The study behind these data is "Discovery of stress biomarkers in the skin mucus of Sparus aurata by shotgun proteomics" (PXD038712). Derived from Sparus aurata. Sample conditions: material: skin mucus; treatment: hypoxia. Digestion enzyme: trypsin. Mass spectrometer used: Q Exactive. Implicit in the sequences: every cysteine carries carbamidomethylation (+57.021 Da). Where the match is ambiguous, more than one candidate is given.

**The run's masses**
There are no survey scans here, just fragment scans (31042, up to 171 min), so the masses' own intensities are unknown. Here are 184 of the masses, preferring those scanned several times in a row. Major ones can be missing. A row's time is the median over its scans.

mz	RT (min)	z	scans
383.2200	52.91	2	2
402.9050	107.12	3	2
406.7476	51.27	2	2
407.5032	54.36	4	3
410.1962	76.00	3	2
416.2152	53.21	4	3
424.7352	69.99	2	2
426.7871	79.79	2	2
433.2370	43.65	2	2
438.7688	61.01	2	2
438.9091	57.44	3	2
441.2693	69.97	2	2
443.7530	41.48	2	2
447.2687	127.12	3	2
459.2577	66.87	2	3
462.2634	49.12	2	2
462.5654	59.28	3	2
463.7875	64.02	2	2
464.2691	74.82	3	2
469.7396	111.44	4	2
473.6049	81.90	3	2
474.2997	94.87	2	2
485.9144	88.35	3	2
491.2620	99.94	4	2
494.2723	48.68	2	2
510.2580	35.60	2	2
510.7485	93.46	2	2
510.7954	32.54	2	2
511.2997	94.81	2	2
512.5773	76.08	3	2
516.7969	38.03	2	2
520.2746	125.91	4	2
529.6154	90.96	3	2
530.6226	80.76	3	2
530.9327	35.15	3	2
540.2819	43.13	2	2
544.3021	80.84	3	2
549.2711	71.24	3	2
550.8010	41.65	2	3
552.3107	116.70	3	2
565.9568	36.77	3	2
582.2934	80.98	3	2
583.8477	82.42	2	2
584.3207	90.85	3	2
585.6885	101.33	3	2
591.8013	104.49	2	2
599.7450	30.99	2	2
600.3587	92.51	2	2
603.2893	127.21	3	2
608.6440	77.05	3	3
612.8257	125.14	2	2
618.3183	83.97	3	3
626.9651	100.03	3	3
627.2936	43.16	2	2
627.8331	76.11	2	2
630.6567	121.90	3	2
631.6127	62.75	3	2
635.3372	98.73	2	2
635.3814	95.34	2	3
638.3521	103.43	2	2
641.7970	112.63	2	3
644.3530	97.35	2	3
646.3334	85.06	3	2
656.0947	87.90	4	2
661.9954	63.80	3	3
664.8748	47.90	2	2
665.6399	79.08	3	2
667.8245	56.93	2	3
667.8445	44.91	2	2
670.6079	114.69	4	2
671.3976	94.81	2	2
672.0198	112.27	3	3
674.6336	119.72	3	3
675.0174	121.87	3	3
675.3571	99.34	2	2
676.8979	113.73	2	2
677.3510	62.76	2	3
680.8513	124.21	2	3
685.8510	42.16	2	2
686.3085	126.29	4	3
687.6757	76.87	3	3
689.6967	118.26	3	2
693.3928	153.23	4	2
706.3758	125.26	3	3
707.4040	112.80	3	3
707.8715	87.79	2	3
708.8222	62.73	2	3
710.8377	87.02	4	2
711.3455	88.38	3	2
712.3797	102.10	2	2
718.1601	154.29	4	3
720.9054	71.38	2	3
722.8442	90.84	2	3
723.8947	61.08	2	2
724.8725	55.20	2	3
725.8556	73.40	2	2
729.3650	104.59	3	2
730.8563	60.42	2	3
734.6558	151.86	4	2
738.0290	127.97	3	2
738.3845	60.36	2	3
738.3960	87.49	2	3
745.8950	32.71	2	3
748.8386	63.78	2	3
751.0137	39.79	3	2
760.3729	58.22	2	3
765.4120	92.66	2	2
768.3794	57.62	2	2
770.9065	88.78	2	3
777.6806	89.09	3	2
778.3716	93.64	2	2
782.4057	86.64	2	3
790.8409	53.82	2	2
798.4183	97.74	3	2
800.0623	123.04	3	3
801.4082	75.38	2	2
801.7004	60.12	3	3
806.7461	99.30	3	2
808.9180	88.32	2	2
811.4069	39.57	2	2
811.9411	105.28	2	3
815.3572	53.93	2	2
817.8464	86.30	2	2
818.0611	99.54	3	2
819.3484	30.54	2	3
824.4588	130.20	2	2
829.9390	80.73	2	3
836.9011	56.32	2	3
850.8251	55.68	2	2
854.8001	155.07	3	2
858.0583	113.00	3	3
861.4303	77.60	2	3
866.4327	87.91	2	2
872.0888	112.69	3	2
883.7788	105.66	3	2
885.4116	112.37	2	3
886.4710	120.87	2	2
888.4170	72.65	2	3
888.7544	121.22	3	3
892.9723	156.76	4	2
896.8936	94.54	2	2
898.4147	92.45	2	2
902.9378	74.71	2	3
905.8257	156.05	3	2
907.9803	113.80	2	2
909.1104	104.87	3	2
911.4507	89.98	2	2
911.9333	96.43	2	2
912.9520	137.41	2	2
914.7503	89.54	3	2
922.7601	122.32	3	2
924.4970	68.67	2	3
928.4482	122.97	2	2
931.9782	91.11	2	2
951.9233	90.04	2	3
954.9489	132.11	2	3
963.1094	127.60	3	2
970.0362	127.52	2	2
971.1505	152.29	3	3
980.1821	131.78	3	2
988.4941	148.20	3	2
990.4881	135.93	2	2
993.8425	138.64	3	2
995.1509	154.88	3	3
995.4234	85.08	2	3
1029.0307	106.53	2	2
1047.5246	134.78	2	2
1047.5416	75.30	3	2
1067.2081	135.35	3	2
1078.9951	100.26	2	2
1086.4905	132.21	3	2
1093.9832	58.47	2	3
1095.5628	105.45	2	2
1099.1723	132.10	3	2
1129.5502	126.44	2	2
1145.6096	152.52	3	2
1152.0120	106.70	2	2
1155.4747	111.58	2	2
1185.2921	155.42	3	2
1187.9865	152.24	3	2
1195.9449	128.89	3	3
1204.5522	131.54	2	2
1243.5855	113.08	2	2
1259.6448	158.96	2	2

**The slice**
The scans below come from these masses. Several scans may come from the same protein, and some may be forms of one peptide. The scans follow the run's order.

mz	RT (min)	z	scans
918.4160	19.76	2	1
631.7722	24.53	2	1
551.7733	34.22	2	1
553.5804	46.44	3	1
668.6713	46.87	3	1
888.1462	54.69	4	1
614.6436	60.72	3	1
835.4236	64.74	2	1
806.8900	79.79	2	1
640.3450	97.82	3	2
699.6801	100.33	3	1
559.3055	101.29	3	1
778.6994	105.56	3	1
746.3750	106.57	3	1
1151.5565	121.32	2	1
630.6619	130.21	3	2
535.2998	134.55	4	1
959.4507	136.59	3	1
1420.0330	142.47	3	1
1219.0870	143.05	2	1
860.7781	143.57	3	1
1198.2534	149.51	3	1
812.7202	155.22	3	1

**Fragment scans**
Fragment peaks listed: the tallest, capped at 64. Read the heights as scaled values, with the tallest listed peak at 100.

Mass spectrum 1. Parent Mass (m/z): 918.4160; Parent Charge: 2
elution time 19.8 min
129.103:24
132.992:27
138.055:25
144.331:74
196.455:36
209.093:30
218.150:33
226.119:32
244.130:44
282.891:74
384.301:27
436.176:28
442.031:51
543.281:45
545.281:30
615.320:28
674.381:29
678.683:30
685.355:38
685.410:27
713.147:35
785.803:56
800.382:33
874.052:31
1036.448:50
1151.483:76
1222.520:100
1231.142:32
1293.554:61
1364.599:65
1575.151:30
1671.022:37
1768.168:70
Possible peptides:
- KDEVAAADGENDTGSASAK	0.90
Protein: DNA-(apurinic or apyrimidinic site) endonuclease (APEX1, A0A671VI81)
Labelled peaks:
- 218.150: y2
- 1036.448: y11
- 1151.483: y12
- 1222.520: y13
- 1293.554: y14
- 1364.599: y15
- 244.130: b2
- 543.281: b5
- 685.355: b7
- 800.382: b8
- 129.103: y1-H2O
- 226.119: b2-H2O

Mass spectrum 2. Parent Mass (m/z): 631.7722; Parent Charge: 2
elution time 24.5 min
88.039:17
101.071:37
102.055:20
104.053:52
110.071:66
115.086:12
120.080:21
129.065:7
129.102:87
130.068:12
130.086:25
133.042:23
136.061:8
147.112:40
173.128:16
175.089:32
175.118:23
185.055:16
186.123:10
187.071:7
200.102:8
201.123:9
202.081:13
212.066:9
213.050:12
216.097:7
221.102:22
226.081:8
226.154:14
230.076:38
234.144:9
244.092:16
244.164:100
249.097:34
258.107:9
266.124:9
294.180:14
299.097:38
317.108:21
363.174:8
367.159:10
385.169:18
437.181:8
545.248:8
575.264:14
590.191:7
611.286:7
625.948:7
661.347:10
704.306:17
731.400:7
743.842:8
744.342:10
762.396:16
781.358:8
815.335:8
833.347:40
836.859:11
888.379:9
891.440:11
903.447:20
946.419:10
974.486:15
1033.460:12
Possible peptides:
- DNSIEESEDPK	0.99
Protein: Rho GTPase-activating protein 35 (ARHGAP35, A0A671W3B9)
Labelled peaks:
- 147.112: y1
- 244.164: y2
- 575.264: y5
- 704.306: y6
- 833.347: y7
- 1033.460: y9
- 230.076: b2
- 317.108: b3
- 129.102: y1-H2O
- 130.086: y1-NH3
- 226.154: y2-H2O
- 815.335: y7-H2O
- 212.066: b2-H2O
- 213.050: b2-NH3
- 299.097: b3-H2O
- 88.039: a1
- 202.081: a2
- 102.055: E immonium

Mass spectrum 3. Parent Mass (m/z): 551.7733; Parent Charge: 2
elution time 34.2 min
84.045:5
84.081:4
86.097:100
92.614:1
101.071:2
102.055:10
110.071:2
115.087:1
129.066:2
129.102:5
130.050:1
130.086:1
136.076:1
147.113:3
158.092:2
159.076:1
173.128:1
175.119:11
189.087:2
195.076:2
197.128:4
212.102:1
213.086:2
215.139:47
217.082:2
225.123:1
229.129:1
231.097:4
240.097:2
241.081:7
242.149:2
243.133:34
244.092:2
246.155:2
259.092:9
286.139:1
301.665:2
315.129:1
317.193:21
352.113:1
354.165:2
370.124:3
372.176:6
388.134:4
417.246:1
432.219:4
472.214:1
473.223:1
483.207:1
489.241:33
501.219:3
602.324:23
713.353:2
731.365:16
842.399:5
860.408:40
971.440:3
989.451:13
Possible peptides:
- IEEELGDAAR	0.99
Protein: phosphopyruvate hydratase (eno1b, A0A671XLL4)
Labelled peaks:
- 175.119: y1
- 246.155: y2
- 317.193: y3
- 432.219: y4
- 489.241: y5
- 602.324: y6
- 301.665: y6^2
- 731.365: y7
- 860.408: y8
- 989.451: y9
- 243.133: b2
- 372.176: b3
- 501.219: b4
- 158.092: y1-NH3
- 229.129: y2-NH3
- 472.214: y5-NH3
- 713.353: y7-H2O
- 842.399: y8-H2O
- 971.440: y9-H2O
- 225.123: b2-H2O
- 354.165: b3-H2O
- 483.207: b4-H2O
- 215.139: a2
- 473.223: a4
- 231.097: int EE-CO
- 241.081: int EE-H2O
- 244.092: int GDA
- 259.092: int EE
- 286.139: int LGD
- 315.129: int GDAA
- 370.124: int EEE-H2O
- 388.134: int EEE
- 84.045: E-H2O immonium
- 86.097: L/I immonium
- 102.055: E immonium

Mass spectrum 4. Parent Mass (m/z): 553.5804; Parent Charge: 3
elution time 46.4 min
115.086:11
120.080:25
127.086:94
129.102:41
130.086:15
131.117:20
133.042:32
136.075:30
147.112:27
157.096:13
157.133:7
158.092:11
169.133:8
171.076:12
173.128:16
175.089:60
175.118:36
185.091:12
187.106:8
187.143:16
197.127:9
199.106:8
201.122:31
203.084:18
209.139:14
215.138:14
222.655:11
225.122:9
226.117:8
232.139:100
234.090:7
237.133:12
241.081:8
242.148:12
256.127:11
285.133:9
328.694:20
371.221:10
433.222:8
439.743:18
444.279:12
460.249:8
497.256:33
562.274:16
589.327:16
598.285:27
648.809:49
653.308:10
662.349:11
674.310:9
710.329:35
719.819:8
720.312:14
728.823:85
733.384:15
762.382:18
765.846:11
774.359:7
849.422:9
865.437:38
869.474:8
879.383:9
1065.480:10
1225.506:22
Possible peptides:
- AMCTSDDRYVLDGR	0.99
Protein: Rho GTPase-activating protein 35 (ARHGAP35, A0A671W3B9)
Labelled peaks:
- 175.118: y1
- 232.139: y2
- 460.249: y4
- 439.743: y7^2
- 497.256: y8^2
- 598.285: y10^2
- 648.809: y11^2
- 728.823: y12^2
- 203.084: b2
- 158.092: y1-NH3
- 719.819: y12-H2O^2
- 720.312: y12-NH3^2
- 175.089: a2
- 133.042: C(cam) immonium
- 136.075: Y immonium

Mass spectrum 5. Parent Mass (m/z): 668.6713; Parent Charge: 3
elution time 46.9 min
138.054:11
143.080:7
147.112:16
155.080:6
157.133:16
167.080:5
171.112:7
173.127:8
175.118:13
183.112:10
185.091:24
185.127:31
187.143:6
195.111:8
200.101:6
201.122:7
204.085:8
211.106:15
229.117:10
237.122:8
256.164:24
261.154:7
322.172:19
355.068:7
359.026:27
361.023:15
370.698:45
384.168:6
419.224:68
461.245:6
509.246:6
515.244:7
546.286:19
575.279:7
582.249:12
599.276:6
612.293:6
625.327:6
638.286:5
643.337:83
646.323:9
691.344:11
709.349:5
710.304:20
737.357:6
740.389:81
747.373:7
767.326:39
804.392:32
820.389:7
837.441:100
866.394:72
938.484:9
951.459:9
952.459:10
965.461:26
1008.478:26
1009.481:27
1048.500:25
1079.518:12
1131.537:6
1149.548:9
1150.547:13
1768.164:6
Possible peptides:
- (+42.01)-SVESHQGVVTTPPPPSGGTK	0.99
Protein: Adducin 3 (gamma) a (ADD3, A0A671W637)
Labelled peaks:
- 147.112: y1
- 546.286: y6
- 643.337: y7
- 322.172: y7^2
- 740.389: y8
- 370.698: y8^2
- 837.441: y9
- 419.224: y9^2
- 938.484: y10
- 229.117: b2
- 582.249: b5
- 710.304: b6
- 767.326: b7
- 384.168: b7^2
- 866.394: b8
- 965.461: b9
- 625.327: y7-H2O
- 211.106: b2-H2O
- 1048.500: b10-H2O
- 1149.548: b11-H2O
- 575.279: b11-H2O^2
- 201.122: a2
- 167.080: int PS-H2O
- 185.091: int PS
- 195.111: int PP
Likely also present: ALAAGFGTNANATR/2 at m/z 667.84, with y1 175.118, b2 185.127, b3 256.164, y4 461.245, y6 646.323, y7 747.373, y8 804.392, y9 951.459, y10 1008.478, y11 1079.518, y12 1150.547

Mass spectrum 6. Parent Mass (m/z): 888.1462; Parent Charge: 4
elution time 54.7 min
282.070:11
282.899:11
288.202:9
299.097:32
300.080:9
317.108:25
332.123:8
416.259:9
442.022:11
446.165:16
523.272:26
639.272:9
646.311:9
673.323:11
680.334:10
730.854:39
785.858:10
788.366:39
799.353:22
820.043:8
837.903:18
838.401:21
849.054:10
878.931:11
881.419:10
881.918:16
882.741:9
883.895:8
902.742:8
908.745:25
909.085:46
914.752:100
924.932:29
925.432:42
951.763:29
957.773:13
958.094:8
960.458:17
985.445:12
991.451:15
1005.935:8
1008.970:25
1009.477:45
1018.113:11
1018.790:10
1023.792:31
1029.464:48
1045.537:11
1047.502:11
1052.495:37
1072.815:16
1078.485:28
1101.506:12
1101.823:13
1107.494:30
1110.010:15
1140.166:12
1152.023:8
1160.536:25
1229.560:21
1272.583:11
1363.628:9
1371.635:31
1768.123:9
Possible peptides:
- NDSFNTEPTSHTDSPASSVDTAAGDNRETEIQR	0.99
Protein: Rho GTPase activating protein 45 (ARHGAP45, A0A671U2R3)
Labelled peaks:
- 416.259: y3
- 1045.537: y8
- 523.272: y8^2
- 680.334: y12^2
- 730.854: y13^2
- 788.366: y14^2
- 837.903: y15^2
- 881.419: y16^2
- 924.932: y17^2
- 960.458: y18^2
- 1008.970: y19^2
- 1052.495: y20^2
- 1110.010: y21^2
- 1160.536: y22^2
- 1272.583: y24^2
- 1371.635: y26^2
- 914.752: y26^3
- 957.773: y27^3
- 991.451: y28^3
- 1029.464: y29^3
- 1078.485: y30^3
- 1107.494: y31^3
- 317.108: b3
- 1101.506: y21-NH3^2
- 1152.023: y22-NH3^2
- 299.097: b3-H2O
- 300.080: b3-NH3
- 446.165: b4-H2O
- 883.895: precursor-NH3^4
- 639.272: int PTSHTD
- 838.401: y15^2 13C
- 881.918: y16^2 13C
- 925.432: y17^2 13C
- 1009.477: y19^2 13C

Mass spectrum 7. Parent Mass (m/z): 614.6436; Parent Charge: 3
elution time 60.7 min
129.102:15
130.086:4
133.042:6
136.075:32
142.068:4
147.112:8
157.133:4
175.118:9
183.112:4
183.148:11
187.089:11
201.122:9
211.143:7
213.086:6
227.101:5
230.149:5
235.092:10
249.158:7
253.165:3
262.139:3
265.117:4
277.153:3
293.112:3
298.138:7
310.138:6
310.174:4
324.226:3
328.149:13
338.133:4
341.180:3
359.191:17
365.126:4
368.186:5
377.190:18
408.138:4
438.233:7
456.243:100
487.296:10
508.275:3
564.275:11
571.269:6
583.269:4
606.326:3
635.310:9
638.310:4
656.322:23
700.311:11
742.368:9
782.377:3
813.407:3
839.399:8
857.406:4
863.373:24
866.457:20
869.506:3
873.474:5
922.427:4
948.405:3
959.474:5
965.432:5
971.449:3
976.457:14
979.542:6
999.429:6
Possible peptides:
- TKEPEAPILYEDPPDK	0.99
Protein: DNA-(apurinic or apyrimidinic site) endonuclease (APEX1, A0A671VI81)
Labelled peaks:
- 147.112: y1
- 262.139: y2
- 571.269: y5
- 700.311: y6
- 863.373: y7
- 976.457: y8
- 230.149: b2
- 359.191: b3
- 456.243: b4
- 656.322: b6
- 377.190: b7^2
- 866.457: b8
- 979.542: b9
- 742.368: b13^2
- 129.102: y1-H2O
- 130.086: y1-NH3
- 341.180: b3-H2O
- 438.233: b4-H2O
- 638.310: b6-H2O
- 368.186: b7-H2O^2
- 782.377: b14-NH3^2
- 839.399: b15-H2O^2
- 183.148: int PI-CO
- 211.143: int PI
- 213.086: int DP
- 227.101: int EP
- 249.158: int LY-CO
- 265.117: int YE-CO
- 277.153: int LY
- 293.112: int YE
- 298.138: int PEA
- 310.138: int DPP
- 324.226: int PIL
- 408.138: int YED
- 508.275: int PEAPI
- 136.075: Y immonium

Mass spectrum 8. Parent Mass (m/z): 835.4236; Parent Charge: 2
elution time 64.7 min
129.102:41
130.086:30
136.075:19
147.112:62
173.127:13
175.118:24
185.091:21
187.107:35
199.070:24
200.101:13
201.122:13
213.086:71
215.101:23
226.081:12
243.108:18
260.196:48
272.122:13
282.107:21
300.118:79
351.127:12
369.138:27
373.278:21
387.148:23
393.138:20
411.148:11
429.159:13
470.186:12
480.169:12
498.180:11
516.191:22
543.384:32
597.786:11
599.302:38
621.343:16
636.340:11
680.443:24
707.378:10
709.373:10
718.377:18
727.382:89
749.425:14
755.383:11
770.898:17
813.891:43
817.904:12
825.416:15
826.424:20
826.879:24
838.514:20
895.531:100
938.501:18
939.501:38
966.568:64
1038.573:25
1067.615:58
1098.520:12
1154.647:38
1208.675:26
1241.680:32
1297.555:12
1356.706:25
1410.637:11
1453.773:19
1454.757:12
Possible peptides:
- (+42.01)-SSPDSSTAGGTHGLLLK	0.99
Protein: DNA-dependent protein kinase catalytic subunit (PRKDC, A0A671UDM0)
Labelled peaks:
- 147.112: y1
- 260.196: y2
- 373.278: y3
- 543.384: y5
- 680.443: y6
- 838.514: y8
- 895.531: y9
- 966.568: y10
- 1067.615: y11
- 1154.647: y12
- 1241.680: y13
- 621.343: y13^2
- 1356.706: y14
- 727.382: y15^2
- 770.898: y16^2
- 429.159: b4
- 516.191: b5
- 1297.555: b14
- 1410.637: b15
- 129.102: y1-H2O
- 130.086: y1-NH3
- 718.377: y15-H2O^2
- 199.070: b2-H2O
- 411.148: b4-H2O
- 498.180: b5-H2O
- 185.091: int SP
- 213.086: int PD
- 282.107: int SPD-H2O
- 300.118: int SPD
- 387.148: int SPDS

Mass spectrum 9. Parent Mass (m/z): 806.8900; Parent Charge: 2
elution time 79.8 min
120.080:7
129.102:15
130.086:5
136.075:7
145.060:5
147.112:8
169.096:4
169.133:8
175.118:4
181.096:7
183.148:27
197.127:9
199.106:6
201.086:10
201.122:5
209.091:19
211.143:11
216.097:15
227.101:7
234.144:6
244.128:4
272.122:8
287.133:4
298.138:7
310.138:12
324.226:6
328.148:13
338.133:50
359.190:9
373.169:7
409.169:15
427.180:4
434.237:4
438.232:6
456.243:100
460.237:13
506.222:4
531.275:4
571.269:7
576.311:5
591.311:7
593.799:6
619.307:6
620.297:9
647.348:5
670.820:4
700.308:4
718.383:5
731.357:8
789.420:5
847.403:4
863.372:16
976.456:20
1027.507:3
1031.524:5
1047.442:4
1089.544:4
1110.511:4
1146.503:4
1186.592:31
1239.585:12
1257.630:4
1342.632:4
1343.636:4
Relative to scan 7, the neutral mass is about 229.14 Da lighter. The peaks in common include that scan's y1, y5, y6, y7 and y8. Moved by the same mass: that scan's b4 to 227.101 (b2 here), b6 to 427.180 (b4 here).
Possible peptides:
- EPEAPILYEDPPDK	0.99
Protein: DNA-(apurinic or apyrimidinic site) endonuclease (APEX1, A0A671VI81)
Labelled peaks:
- 147.112: y1
- 359.190: y3
- 456.243: y4
- 571.269: y5
- 700.308: y6
- 863.372: y7
- 976.456: y8
- 1089.544: y9
- 1186.592: y10
- 593.799: y10^2
- 1257.630: y11
- 227.101: b2
- 427.180: b4
- 129.102: y1-H2O
- 130.086: y1-NH3
- 244.128: y2-H2O
- 438.232: y4-H2O
- 209.091: b2-H2O
- 338.133: b3-H2O
- 409.169: b4-H2O
- 506.222: b5-H2O
- 619.307: b6-H2O
- 199.106: a2
- 328.148: a3
- 169.096: int AP
- 183.148: int PI-CO
- 201.086: int EA
- 211.143: int PI
- 298.138: int PEA
- 310.138: int DPP
- 324.226: int PIL
- 731.357: int PILYED
- 136.075: Y immonium

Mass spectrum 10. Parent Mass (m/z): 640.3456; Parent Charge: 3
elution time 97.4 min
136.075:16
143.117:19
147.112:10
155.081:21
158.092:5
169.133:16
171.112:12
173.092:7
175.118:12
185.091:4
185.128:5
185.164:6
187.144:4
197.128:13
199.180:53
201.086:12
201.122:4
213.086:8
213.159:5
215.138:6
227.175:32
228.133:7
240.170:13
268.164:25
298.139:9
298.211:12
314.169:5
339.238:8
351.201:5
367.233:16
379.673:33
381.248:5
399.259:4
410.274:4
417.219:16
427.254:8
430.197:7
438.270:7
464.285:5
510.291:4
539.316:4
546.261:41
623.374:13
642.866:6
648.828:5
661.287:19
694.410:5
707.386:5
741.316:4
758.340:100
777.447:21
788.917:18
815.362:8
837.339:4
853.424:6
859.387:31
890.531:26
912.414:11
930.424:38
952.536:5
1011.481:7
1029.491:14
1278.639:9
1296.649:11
Possible peptides:
- LIAEPVPGIVATPDEGNAR	0.99
Protein: Ubiquitin conjugating enzyme E2 N (ube2nb, A0A671UJB4)
Labelled peaks:
- 175.118: y1
- 417.219: y4
- 546.261: y5
- 661.287: y6
- 758.340: y7
- 379.673: y7^2
- 859.387: y8
- 430.197: y8^2
- 930.424: y9
- 1029.491: y10
- 1296.649: y13
- 648.828: y13^2
- 227.175: b2
- 298.211: b3
- 427.254: b4
- 623.374: b6
- 777.447: b8
- 890.531: b9
- 158.092: y1-NH3
- 741.316: y7-NH3
- 912.414: y9-H2O
- 1011.481: y10-H2O
- 1278.639: y13-H2O
- 199.180: a2
- 399.259: a4
- 143.117: int GI-CO
- 155.081: int PG
- 169.133: int PV-CO
- 171.112: int GI
- 173.092: int AT
- 185.091: int PD-CO
- 185.128: int IA
- 185.164: int IV-CO
- 197.128: int PV
- 201.086: int AE
- 213.086: int PD
- 213.159: int IV
- 268.164: int PGI
- 298.139: int AEP
- 314.169: int IAE
- 351.201: int PVPG
- 367.233: int VPGI
- 438.270: int PGIVA
- 464.285: int PVPGI
- 539.316: int PGIVAT

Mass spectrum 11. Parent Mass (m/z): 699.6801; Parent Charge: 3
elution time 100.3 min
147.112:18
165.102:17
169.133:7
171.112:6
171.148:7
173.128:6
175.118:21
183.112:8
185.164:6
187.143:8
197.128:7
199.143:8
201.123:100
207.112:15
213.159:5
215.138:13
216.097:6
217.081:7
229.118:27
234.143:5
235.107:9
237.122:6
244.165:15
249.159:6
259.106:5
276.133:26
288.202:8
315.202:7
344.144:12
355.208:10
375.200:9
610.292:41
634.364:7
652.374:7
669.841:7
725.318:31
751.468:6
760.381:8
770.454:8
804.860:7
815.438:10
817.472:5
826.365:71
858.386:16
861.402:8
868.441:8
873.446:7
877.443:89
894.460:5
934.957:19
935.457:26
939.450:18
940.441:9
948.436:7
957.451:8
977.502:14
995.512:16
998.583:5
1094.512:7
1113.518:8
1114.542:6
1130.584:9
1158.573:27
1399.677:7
Possible peptides:
- DLDPTRPVTYITDSNYAR	0.99
Protein: Beta-glucuronidase (GUSB, A0A671TNR7)
Labelled peaks:
- 175.118: y1
- 610.292: y5
- 725.318: y6
- 826.365: y7
- 939.450: y8
- 1399.677: y12
- 877.443: y15^2
- 934.957: y16^2
- 229.118: b2
- 344.144: b3
- 894.460: b8
- 995.512: b9
- 1158.573: b10
- 868.441: y15-H2O^2
- 977.502: b9-H2O
- 201.123: a2
- 1130.584: a10
- 169.133: int PV-CO
- 187.143: int IT-CO
- 197.128: int PV
- 207.112: int YA-CO
- 215.138: int IT
- 217.081: int TD
- 235.107: int YA
- 355.208: int PTR
- 652.374: int PTRPVT
- 935.457: y16^2 13C

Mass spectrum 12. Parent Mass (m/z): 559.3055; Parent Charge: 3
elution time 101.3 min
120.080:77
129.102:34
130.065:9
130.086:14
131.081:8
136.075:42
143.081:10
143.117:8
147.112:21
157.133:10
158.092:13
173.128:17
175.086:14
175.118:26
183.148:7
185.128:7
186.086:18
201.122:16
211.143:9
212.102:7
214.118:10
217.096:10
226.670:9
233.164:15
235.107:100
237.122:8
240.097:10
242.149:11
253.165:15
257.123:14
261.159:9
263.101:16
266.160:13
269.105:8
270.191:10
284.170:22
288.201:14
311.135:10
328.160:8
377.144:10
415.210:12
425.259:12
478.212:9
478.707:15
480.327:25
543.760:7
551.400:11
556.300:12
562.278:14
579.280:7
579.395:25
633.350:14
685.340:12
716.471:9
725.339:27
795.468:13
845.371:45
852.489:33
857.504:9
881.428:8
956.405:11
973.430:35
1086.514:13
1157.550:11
Possible peptides:
- LRPLVTDGVYFMHK	0.99
Protein: Adenylosuccinate synthetase (adssl, A0A671TPA6)
Labelled peaks:
- 147.112: y1
- 284.170: y2
- 415.210: y3
- 562.278: y4
- 725.339: y5
- 881.428: y7
- 270.191: b2
- 480.327: b4
- 579.395: b5
- 795.468: b7
- 852.489: b8
- 129.102: y1-H2O
- 130.086: y1-NH3
- 266.160: y2-H2O
- 253.165: b2-NH3
- 175.118: b3-H2O^2
- 551.400: a5
- 120.080: F immonium
- 136.075: Y immonium

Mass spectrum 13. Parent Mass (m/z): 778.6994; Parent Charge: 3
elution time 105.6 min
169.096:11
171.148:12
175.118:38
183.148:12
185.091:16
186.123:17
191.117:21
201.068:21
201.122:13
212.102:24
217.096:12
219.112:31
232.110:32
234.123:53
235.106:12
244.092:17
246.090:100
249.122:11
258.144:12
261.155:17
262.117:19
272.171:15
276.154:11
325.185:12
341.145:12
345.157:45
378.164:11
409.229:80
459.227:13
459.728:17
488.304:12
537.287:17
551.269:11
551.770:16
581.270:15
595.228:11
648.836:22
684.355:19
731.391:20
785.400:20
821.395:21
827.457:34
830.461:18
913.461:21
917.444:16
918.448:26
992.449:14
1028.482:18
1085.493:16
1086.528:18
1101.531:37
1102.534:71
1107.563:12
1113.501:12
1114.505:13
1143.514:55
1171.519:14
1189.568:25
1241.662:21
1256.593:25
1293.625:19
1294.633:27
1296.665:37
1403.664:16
Possible peptides:
- MNVVEQTEFIDDQTFQPHR	0.99
Protein: Rho GTPase-activating protein 35 (ARHGAP35, A0A671W3B9)
Labelled peaks:
- 175.118: y1
- 409.229: y3
- 537.287: y4
- 684.355: y5
- 785.400: y6
- 913.461: y7
- 1028.482: y8
- 1143.514: y9
- 1256.593: y10
- 1403.664: y11
- 246.090: b2
- 345.157: b3
- 378.164: int TEF

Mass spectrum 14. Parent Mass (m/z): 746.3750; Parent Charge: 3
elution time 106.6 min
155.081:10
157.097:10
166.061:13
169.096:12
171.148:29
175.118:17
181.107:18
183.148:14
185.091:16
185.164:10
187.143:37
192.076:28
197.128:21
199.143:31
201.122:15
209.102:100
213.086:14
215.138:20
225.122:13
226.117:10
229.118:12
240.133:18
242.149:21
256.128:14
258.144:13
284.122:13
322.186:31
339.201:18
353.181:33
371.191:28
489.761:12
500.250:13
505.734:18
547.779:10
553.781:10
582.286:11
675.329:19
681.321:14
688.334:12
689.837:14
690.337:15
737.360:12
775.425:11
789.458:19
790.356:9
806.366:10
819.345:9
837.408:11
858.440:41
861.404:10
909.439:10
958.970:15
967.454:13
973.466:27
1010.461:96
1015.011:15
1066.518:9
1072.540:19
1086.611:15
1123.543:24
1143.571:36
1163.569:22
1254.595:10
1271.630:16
Possible peptides:
- AHIVFNFHQAVDGIQEQQR	0.99
Protein: Adenylosuccinate synthetase (adssl, A0A671TPA6)
Labelled peaks:
- 175.118: y1
- 688.334: y5
- 858.440: y7
- 973.466: y8
- 1072.540: y9
- 1143.571: y10
- 1271.630: y11
- 1015.011: y17^2
- 209.102: b2
- 322.186: b3
- 547.779: b9^2
- 690.337: b12^2
- 1254.595: y11-NH3
- 958.970: b17-H2O^2
- 181.107: a2
- 353.181: int IQE-H2O
- 371.191: int IQE

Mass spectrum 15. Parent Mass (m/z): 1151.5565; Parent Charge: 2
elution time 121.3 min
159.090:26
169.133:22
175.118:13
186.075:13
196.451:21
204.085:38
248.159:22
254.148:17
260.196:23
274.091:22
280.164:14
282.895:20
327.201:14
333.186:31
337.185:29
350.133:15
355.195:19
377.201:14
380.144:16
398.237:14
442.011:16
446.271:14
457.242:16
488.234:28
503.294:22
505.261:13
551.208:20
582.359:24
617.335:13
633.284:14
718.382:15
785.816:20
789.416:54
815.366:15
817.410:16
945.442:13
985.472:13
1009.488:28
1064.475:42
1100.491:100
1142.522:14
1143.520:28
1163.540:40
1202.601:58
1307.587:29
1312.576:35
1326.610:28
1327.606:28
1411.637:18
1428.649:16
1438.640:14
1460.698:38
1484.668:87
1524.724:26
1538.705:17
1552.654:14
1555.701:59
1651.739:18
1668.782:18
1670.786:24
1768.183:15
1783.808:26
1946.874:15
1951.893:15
Possible peptides:
- GLDWVREEDPDVLCLQETK	0.90
Protein: DNA-(apurinic or apyrimidinic site) endonuclease (APEX1, A0A671VI81)
Labelled peaks:
- 248.159: y2
- 377.201: y3
- 505.261: y4
- 1202.601: y10
- 985.472: b8
- 1100.491: b9
- 1312.576: b11
- 1411.637: b12
- 1524.724: b13
- 488.234: y4-NH3
- 1428.649: y12-H2O
- 159.090: W immonium
Likely also present: GPVTYDLAGTYVCDATNGIGTR/2 at m/z 1151.04, with y1 175.118, b3 254.148, y3 333.186, b4 355.195, y4 446.271, y5 503.294, y6 617.335, b6 633.284, y7 718.382, y8 789.416, b8 817.410, y10 1064.475, y11 1163.540, y12 1326.610, y14 1484.668, y15 1555.701, y16 1668.782, y17 1783.808, y18 1946.874

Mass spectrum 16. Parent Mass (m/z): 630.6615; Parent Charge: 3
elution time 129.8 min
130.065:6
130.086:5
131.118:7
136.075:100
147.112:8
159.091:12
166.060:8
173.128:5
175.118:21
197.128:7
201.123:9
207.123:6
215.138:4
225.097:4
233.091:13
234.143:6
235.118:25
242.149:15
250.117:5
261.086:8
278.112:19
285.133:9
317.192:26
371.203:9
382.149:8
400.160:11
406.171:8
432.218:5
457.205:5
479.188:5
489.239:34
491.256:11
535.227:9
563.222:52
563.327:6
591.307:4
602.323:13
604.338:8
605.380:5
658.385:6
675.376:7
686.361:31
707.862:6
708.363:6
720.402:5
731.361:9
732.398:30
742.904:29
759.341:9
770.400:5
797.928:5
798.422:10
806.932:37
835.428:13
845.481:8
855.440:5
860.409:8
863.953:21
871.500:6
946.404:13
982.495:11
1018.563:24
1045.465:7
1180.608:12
Relative to scan 3, this peptide measures about 787.43 Da heavier. Recurring here: scan 3's y1, y3, y4, y5, y6, y7 and y8.
Possible peptides:
- YNQILRIEEELGDAAR	0.99
Protein: phosphopyruvate hydratase (eno1b, A0A671XLL4)
Labelled peaks:
- 175.118: y1
- 317.192: y3
- 432.218: y4
- 489.239: y5
- 602.323: y6
- 731.361: y7
- 860.409: y8
- 686.361: y12^2
- 742.904: y13^2
- 806.932: y14^2
- 863.953: y15^2
- 278.112: b2
- 406.171: b3
- 797.928: y14-H2O^2
- 798.422: y14-NH3^2
- 855.440: y15-NH3^2
- 261.086: b2-NH3
- 250.117: a2
- 242.149: int QI
- 136.075: Y immonium

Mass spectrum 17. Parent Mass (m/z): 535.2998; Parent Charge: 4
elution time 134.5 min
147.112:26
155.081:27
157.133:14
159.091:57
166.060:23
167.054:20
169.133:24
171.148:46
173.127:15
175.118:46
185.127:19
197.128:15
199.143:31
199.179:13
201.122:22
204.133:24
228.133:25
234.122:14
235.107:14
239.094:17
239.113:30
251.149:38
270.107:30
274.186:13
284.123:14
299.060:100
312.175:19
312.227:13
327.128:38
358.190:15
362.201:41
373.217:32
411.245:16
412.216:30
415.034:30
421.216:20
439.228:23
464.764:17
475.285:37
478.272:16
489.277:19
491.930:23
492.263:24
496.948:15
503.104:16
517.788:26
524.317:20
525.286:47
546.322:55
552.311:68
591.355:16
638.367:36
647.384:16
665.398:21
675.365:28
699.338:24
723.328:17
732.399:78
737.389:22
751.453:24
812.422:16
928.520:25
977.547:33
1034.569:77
Possible peptides:
- HTVTLIPGDGIGPELLNHVR	0.99
Protein: Isocitrate dehydrogenase [NAD] subunit, mitochondrial (IDH3G, A0A671XPW1)
Labelled peaks:
- 175.118: y1
- 274.186: y2
- 411.245: y3
- 525.286: y4
- 638.367: y5
- 751.453: y6
- 977.547: y8
- 489.277: y8^2
- 1034.569: y9
- 517.788: y9^2
- 737.389: y14^2
- 491.930: y14^3
- 239.113: b2
- 439.228: b4
- 552.311: b5
- 665.398: b6
- 421.216: b4-H2O
- 647.384: b6-H2O
- 524.317: a5
- 228.133: int GIG
- 270.107: int PGD
- 284.123: int GPE
- 327.128: int PGDG
- 478.272: int LLNH
- 492.263: y14^3 13C

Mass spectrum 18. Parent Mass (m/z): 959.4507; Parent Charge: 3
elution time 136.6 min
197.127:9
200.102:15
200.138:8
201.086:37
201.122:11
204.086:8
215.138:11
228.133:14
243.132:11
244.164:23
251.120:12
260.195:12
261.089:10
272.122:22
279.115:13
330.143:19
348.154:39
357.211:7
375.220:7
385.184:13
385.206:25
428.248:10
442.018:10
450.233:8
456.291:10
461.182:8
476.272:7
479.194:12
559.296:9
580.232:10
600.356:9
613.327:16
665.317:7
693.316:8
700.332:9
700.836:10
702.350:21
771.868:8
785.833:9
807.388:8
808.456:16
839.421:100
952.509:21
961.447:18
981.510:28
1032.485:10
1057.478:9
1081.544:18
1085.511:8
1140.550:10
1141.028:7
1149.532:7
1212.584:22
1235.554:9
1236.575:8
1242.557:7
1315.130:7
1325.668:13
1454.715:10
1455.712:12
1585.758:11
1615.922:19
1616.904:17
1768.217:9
Possible peptides: no peptide assigned
A peptide near this m/z would explain some peaks: EAFMVQAQEQQMELMEIPEHTDLK/3 at m/z 959.11, with b2 201.086, y2 260.195, b3 348.154, y4 476.272, b4 479.194, y5 613.327, y7 839.421, y8 952.509, y12 1454.715, y13 1585.758

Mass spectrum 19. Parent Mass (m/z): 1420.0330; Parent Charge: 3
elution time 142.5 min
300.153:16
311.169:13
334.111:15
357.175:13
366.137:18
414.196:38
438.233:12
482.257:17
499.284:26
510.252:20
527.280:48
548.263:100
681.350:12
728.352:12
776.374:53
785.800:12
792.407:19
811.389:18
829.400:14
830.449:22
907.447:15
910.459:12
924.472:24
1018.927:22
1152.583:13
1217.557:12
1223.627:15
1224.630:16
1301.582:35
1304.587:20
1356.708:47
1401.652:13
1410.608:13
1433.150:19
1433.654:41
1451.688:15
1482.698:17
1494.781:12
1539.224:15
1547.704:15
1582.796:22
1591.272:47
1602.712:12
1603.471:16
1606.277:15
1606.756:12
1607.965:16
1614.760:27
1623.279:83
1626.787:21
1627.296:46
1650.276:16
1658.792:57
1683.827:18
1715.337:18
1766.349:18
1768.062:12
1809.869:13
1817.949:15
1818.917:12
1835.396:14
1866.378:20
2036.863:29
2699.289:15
Possible peptides:
- AVENINSTIAPALVGQDVSVVEQERIDQMM(+15.99)LDLDGTENK	0.50
- AVENINSTIAPALVGQDVSVVEQERIDQM(+15.99)MLDLDGTENK	0.40
Positional isomers that this scan does not fully resolve.
Protein: phosphopyruvate hydratase (eno1b, A0A671XLL4)
Labelled peaks, taking the likeliest candidate:
- 548.263: y5
- 776.374: y7
- 1410.608: y12
- 1433.150: y25^2
- 1482.698: y26^2
- 1539.224: y27^2
- 1623.279: y29^2
- 1658.792: y30^2
- 1715.337: y31^2
- 300.153: b3
- 414.196: b4
- 527.280: b5
- 728.352: b7
- 829.400: b8
- 1591.272: y29-CH4SO^2
- 1614.760: y29-NH3^2
- 1626.787: y30-CH4SO^2
- 1650.276: y30-NH3^2
- 510.252: b5-NH3
- 811.389: b8-H2O
- 924.472: b9-H2O
- 499.284: a5
- 357.175: int ENI
- 1433.654: y25^2 13C
- 1627.296: y30-CH4SO^2 13C

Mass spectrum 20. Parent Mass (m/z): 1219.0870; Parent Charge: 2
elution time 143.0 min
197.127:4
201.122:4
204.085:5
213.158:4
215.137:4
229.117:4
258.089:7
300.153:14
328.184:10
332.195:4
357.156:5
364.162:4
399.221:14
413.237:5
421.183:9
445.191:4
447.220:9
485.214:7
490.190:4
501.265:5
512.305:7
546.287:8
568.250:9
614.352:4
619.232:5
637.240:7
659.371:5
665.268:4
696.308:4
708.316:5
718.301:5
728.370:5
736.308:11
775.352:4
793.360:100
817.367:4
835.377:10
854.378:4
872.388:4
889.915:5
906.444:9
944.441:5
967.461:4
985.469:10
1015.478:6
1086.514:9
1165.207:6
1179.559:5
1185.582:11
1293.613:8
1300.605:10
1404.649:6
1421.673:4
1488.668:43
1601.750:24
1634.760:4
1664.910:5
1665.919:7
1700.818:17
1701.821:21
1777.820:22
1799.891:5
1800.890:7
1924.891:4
Possible peptides:
- AGYTDEVVIGMDVAASEFYRDK at M+1	0.90
Protein: phosphopyruvate hydratase (eno1b, A0A671XLL4)
Labelled peaks:
- 728.370: y5
- 944.441: y7
- 1015.478: y8
- 1086.514: y9
- 1185.582: y10
- 1300.605: y11
- 1488.668: y13
- 1601.750: y14
- 1700.818: y15
- 1799.891: y16
- 637.240: b6
- 736.308: b7
- 835.377: b8
- 490.190: b5-H2O
- 619.232: b6-H2O
- 718.301: b7-H2O
- 817.367: b8-H2O
- 708.316: a7
- 328.184: int EVV
- 445.191: int TDEV
- 1701.821: y15 13C
- 1800.890: y16 13C

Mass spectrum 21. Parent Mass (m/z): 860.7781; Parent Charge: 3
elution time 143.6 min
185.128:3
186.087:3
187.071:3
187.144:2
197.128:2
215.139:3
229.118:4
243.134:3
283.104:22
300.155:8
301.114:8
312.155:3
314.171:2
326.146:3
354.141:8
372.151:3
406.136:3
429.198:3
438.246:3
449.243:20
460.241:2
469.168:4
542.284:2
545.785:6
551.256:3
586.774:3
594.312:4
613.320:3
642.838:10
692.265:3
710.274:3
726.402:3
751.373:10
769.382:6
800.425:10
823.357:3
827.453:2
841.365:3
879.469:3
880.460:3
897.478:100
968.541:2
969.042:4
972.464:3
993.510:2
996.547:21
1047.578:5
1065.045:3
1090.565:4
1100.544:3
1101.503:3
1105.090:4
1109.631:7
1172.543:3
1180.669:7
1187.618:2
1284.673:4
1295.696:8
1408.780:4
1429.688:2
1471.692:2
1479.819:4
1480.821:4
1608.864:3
Possible peptides:
- EGNANGTTLLEALDAIVPPSRPTDK at M+1	0.90
Protein: Elongation factor 1-alpha (LOC115578802, A0A671YVJ2)
Labelled peaks:
- 460.241: y4
- 800.425: y7
- 897.478: y8
- 449.243: y8^2
- 996.547: y9
- 1109.631: y10
- 1180.669: y11
- 1295.696: y12
- 1408.780: y13
- 1479.819: y14
- 1608.864: y15
- 968.541: y18^2
- 1047.578: y20^2
- 187.071: b2
- 301.114: b3
- 372.151: b4
- 879.469: y8-H2O
- 880.460: y8-NH3
- 283.104: b3-H2O
- 354.141: b4-H2O
- 469.168: b5-NH3
- 841.365: b9-NH3
- 185.128: int AL
- 186.087: int NA
- 187.144: int TL-CO
- 197.128: int VP
- 215.139: int TL
- 229.118: int LD
- 243.134: int LE
- 300.155: int ALD
- 314.171: int LEA
- 429.198: int EALD
- 438.246: int PPSR
- 969.042: y18^2 13C
- 1480.821: y14 13C

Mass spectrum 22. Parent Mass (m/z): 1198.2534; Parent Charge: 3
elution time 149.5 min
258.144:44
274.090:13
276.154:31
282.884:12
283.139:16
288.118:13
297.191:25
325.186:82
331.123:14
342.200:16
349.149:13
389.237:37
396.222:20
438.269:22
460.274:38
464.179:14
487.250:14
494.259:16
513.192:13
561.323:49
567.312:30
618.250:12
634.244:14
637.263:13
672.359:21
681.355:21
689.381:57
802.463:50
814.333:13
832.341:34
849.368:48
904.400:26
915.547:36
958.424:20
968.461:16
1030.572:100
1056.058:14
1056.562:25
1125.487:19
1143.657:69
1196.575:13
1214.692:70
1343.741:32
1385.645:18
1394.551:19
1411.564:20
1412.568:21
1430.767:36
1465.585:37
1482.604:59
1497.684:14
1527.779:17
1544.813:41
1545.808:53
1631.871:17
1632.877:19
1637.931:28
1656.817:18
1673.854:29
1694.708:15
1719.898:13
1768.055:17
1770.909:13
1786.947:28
Possible peptides:
- YGQDATNVGDEGGFAPNILENSEALDLLQTAIEK	0.99
Protein: a variant or close relative of phosphopyruvate hydratase (eno1b, A0A671XLL4)
Labelled peaks:
- 276.154: y2
- 389.237: y3
- 460.274: y4
- 561.323: y5
- 689.381: y6
- 802.463: y7
- 915.547: y8
- 1030.572: y9
- 1143.657: y10
- 1214.692: y11
- 1343.741: y12
- 1430.767: y13
- 1544.813: y14
- 1673.854: y15
- 1786.947: y16
- 1056.058: y19^2
- 349.149: b3
- 464.179: b4
- 849.368: b8
- 1411.564: b14
- 1482.604: b15
- 258.144: y2-H2O
- 672.359: y6-NH3
- 1527.779: y14-NH3
- 1656.817: y15-NH3
- 618.250: b6-H2O
- 832.341: b8-NH3
- 1394.551: b14-NH3
- 1465.585: b15-NH3
- 283.139: int APN
- 288.118: int DAT
- 325.186: int PNI
- 331.123: int ENS
- 342.200: int LDL
- 396.222: int APNI
- 438.269: int PNIL
- 567.312: int PNILE
- 681.355: int PNILEN
- 1056.562: y19^2 13C
- 1412.568: b14 13C
- 1545.808: y14 13C

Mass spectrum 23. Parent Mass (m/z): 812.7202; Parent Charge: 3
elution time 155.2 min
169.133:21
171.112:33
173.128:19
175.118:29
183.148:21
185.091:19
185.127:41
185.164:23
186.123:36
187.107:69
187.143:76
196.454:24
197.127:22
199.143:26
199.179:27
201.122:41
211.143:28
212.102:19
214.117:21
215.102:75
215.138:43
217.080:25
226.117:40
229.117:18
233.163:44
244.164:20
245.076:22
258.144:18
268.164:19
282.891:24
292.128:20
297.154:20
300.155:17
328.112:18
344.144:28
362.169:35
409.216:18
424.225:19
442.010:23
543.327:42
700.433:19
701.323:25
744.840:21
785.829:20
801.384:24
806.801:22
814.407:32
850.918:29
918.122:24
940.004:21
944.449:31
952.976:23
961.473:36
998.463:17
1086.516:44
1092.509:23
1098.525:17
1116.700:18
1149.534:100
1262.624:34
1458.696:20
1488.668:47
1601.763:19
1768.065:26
Possible peptides:
- AGYTDEVVIGMDVAASEFYRDK	0.90
Protein: phosphopyruvate hydratase (eno1b, A0A671XLL4)
Labelled peaks:
- 944.449: y7
- 1086.516: y9
- 1488.668: y13
- 744.840: y13^2
- 1601.763: y14
- 801.384: y14^2
- 850.918: y15^2
- 292.128: b3
- 998.463: y8-NH3

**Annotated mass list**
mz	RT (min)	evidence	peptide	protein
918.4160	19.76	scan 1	KDEVAAADGENDTGSASAK	APEX1
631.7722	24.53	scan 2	DNSIEESEDPK	ARHGAP35
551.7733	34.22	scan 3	IEEELGDAAR	eno1b
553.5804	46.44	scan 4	AMCTSDDRYVLDGR	ARHGAP35
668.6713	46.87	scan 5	(+42.01)-SVESHQGVVTTPPPPSGGTK	ADD3
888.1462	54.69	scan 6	NDSFNTEPTSHTDSPASSVDTAAGDNRETEIQR	ARHGAP45
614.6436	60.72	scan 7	TKEPEAPILYEDPPDK	APEX1
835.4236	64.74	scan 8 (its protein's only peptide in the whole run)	(+42.01)-SSPDSSTAGGTHGLLLK	PRKDC (rests on one peptide)
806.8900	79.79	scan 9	EPEAPILYEDPPDK	APEX1
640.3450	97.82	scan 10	LIAEPVPGIVATPDEGNAR	ube2nb
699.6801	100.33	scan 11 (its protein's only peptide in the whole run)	DLDPTRPVTYITDSNYAR	GUSB (rests on one peptide)
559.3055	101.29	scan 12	LRPLVTDGVYFMHK	adssl
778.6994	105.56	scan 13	MNVVEQTEFIDDQTFQPHR	ARHGAP35
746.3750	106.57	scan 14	AHIVFNFHQAVDGIQEQQR	adssl
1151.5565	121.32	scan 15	GLDWVREEDPDVLCLQETK	APEX1
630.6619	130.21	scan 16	YNQILRIEEELGDAAR	eno1b
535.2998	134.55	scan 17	HTVTLIPGDGIGPELLNHVR	IDH3G
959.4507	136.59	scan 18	unlabelled	-
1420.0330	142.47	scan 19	AVENINSTIAPALVGQDVSVVEQERIDQMM(+15.99)LDLDGTENK (site uncertain)	eno1b
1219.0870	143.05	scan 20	AGYTDEVVIGMDVAASEFYRDK at M+1	eno1b
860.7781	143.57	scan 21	EGNANGTTLLEALDAIVPPSRPTDK at M+1	Elongation factor 1-alpha (A0A671YVJ2)
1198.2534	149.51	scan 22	YGQDATNVGDEGGFAPNILENSEALDLLQTAIEK	a variant or close relative of eno1b
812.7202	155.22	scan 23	AGYTDEVVIGMDVAASEFYRDK	eno1b

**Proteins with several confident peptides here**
- Scans 1, 7, 9 and 15: 4 peptides of DNA-(apurinic or apyrimidinic site) endonuclease (APEX1, A0A671VI81). These scans cover residues 66-84, 89-104 and 133-151 of its 370 residues.
- Scans 2, 4 and 13: 3 peptides of Rho GTPase-activating protein 35 (ARHGAP35, A0A671W3B9). These scans cover residues 91-109, 618-631 and 1223-1233 of its 1566 residues.
- Scans 3, 16, 19, 20, 22 and 23: 5 peptides of phosphopyruvate hydratase (eno1b, A0A671XLL4) or of its close relatives.
- Scans 12 and 14: 2 peptides of Adenylosuccinate synthetase (adssl, A0A671TPA6). These scans cover residues 155-173 and 249-262 of its 478 residues.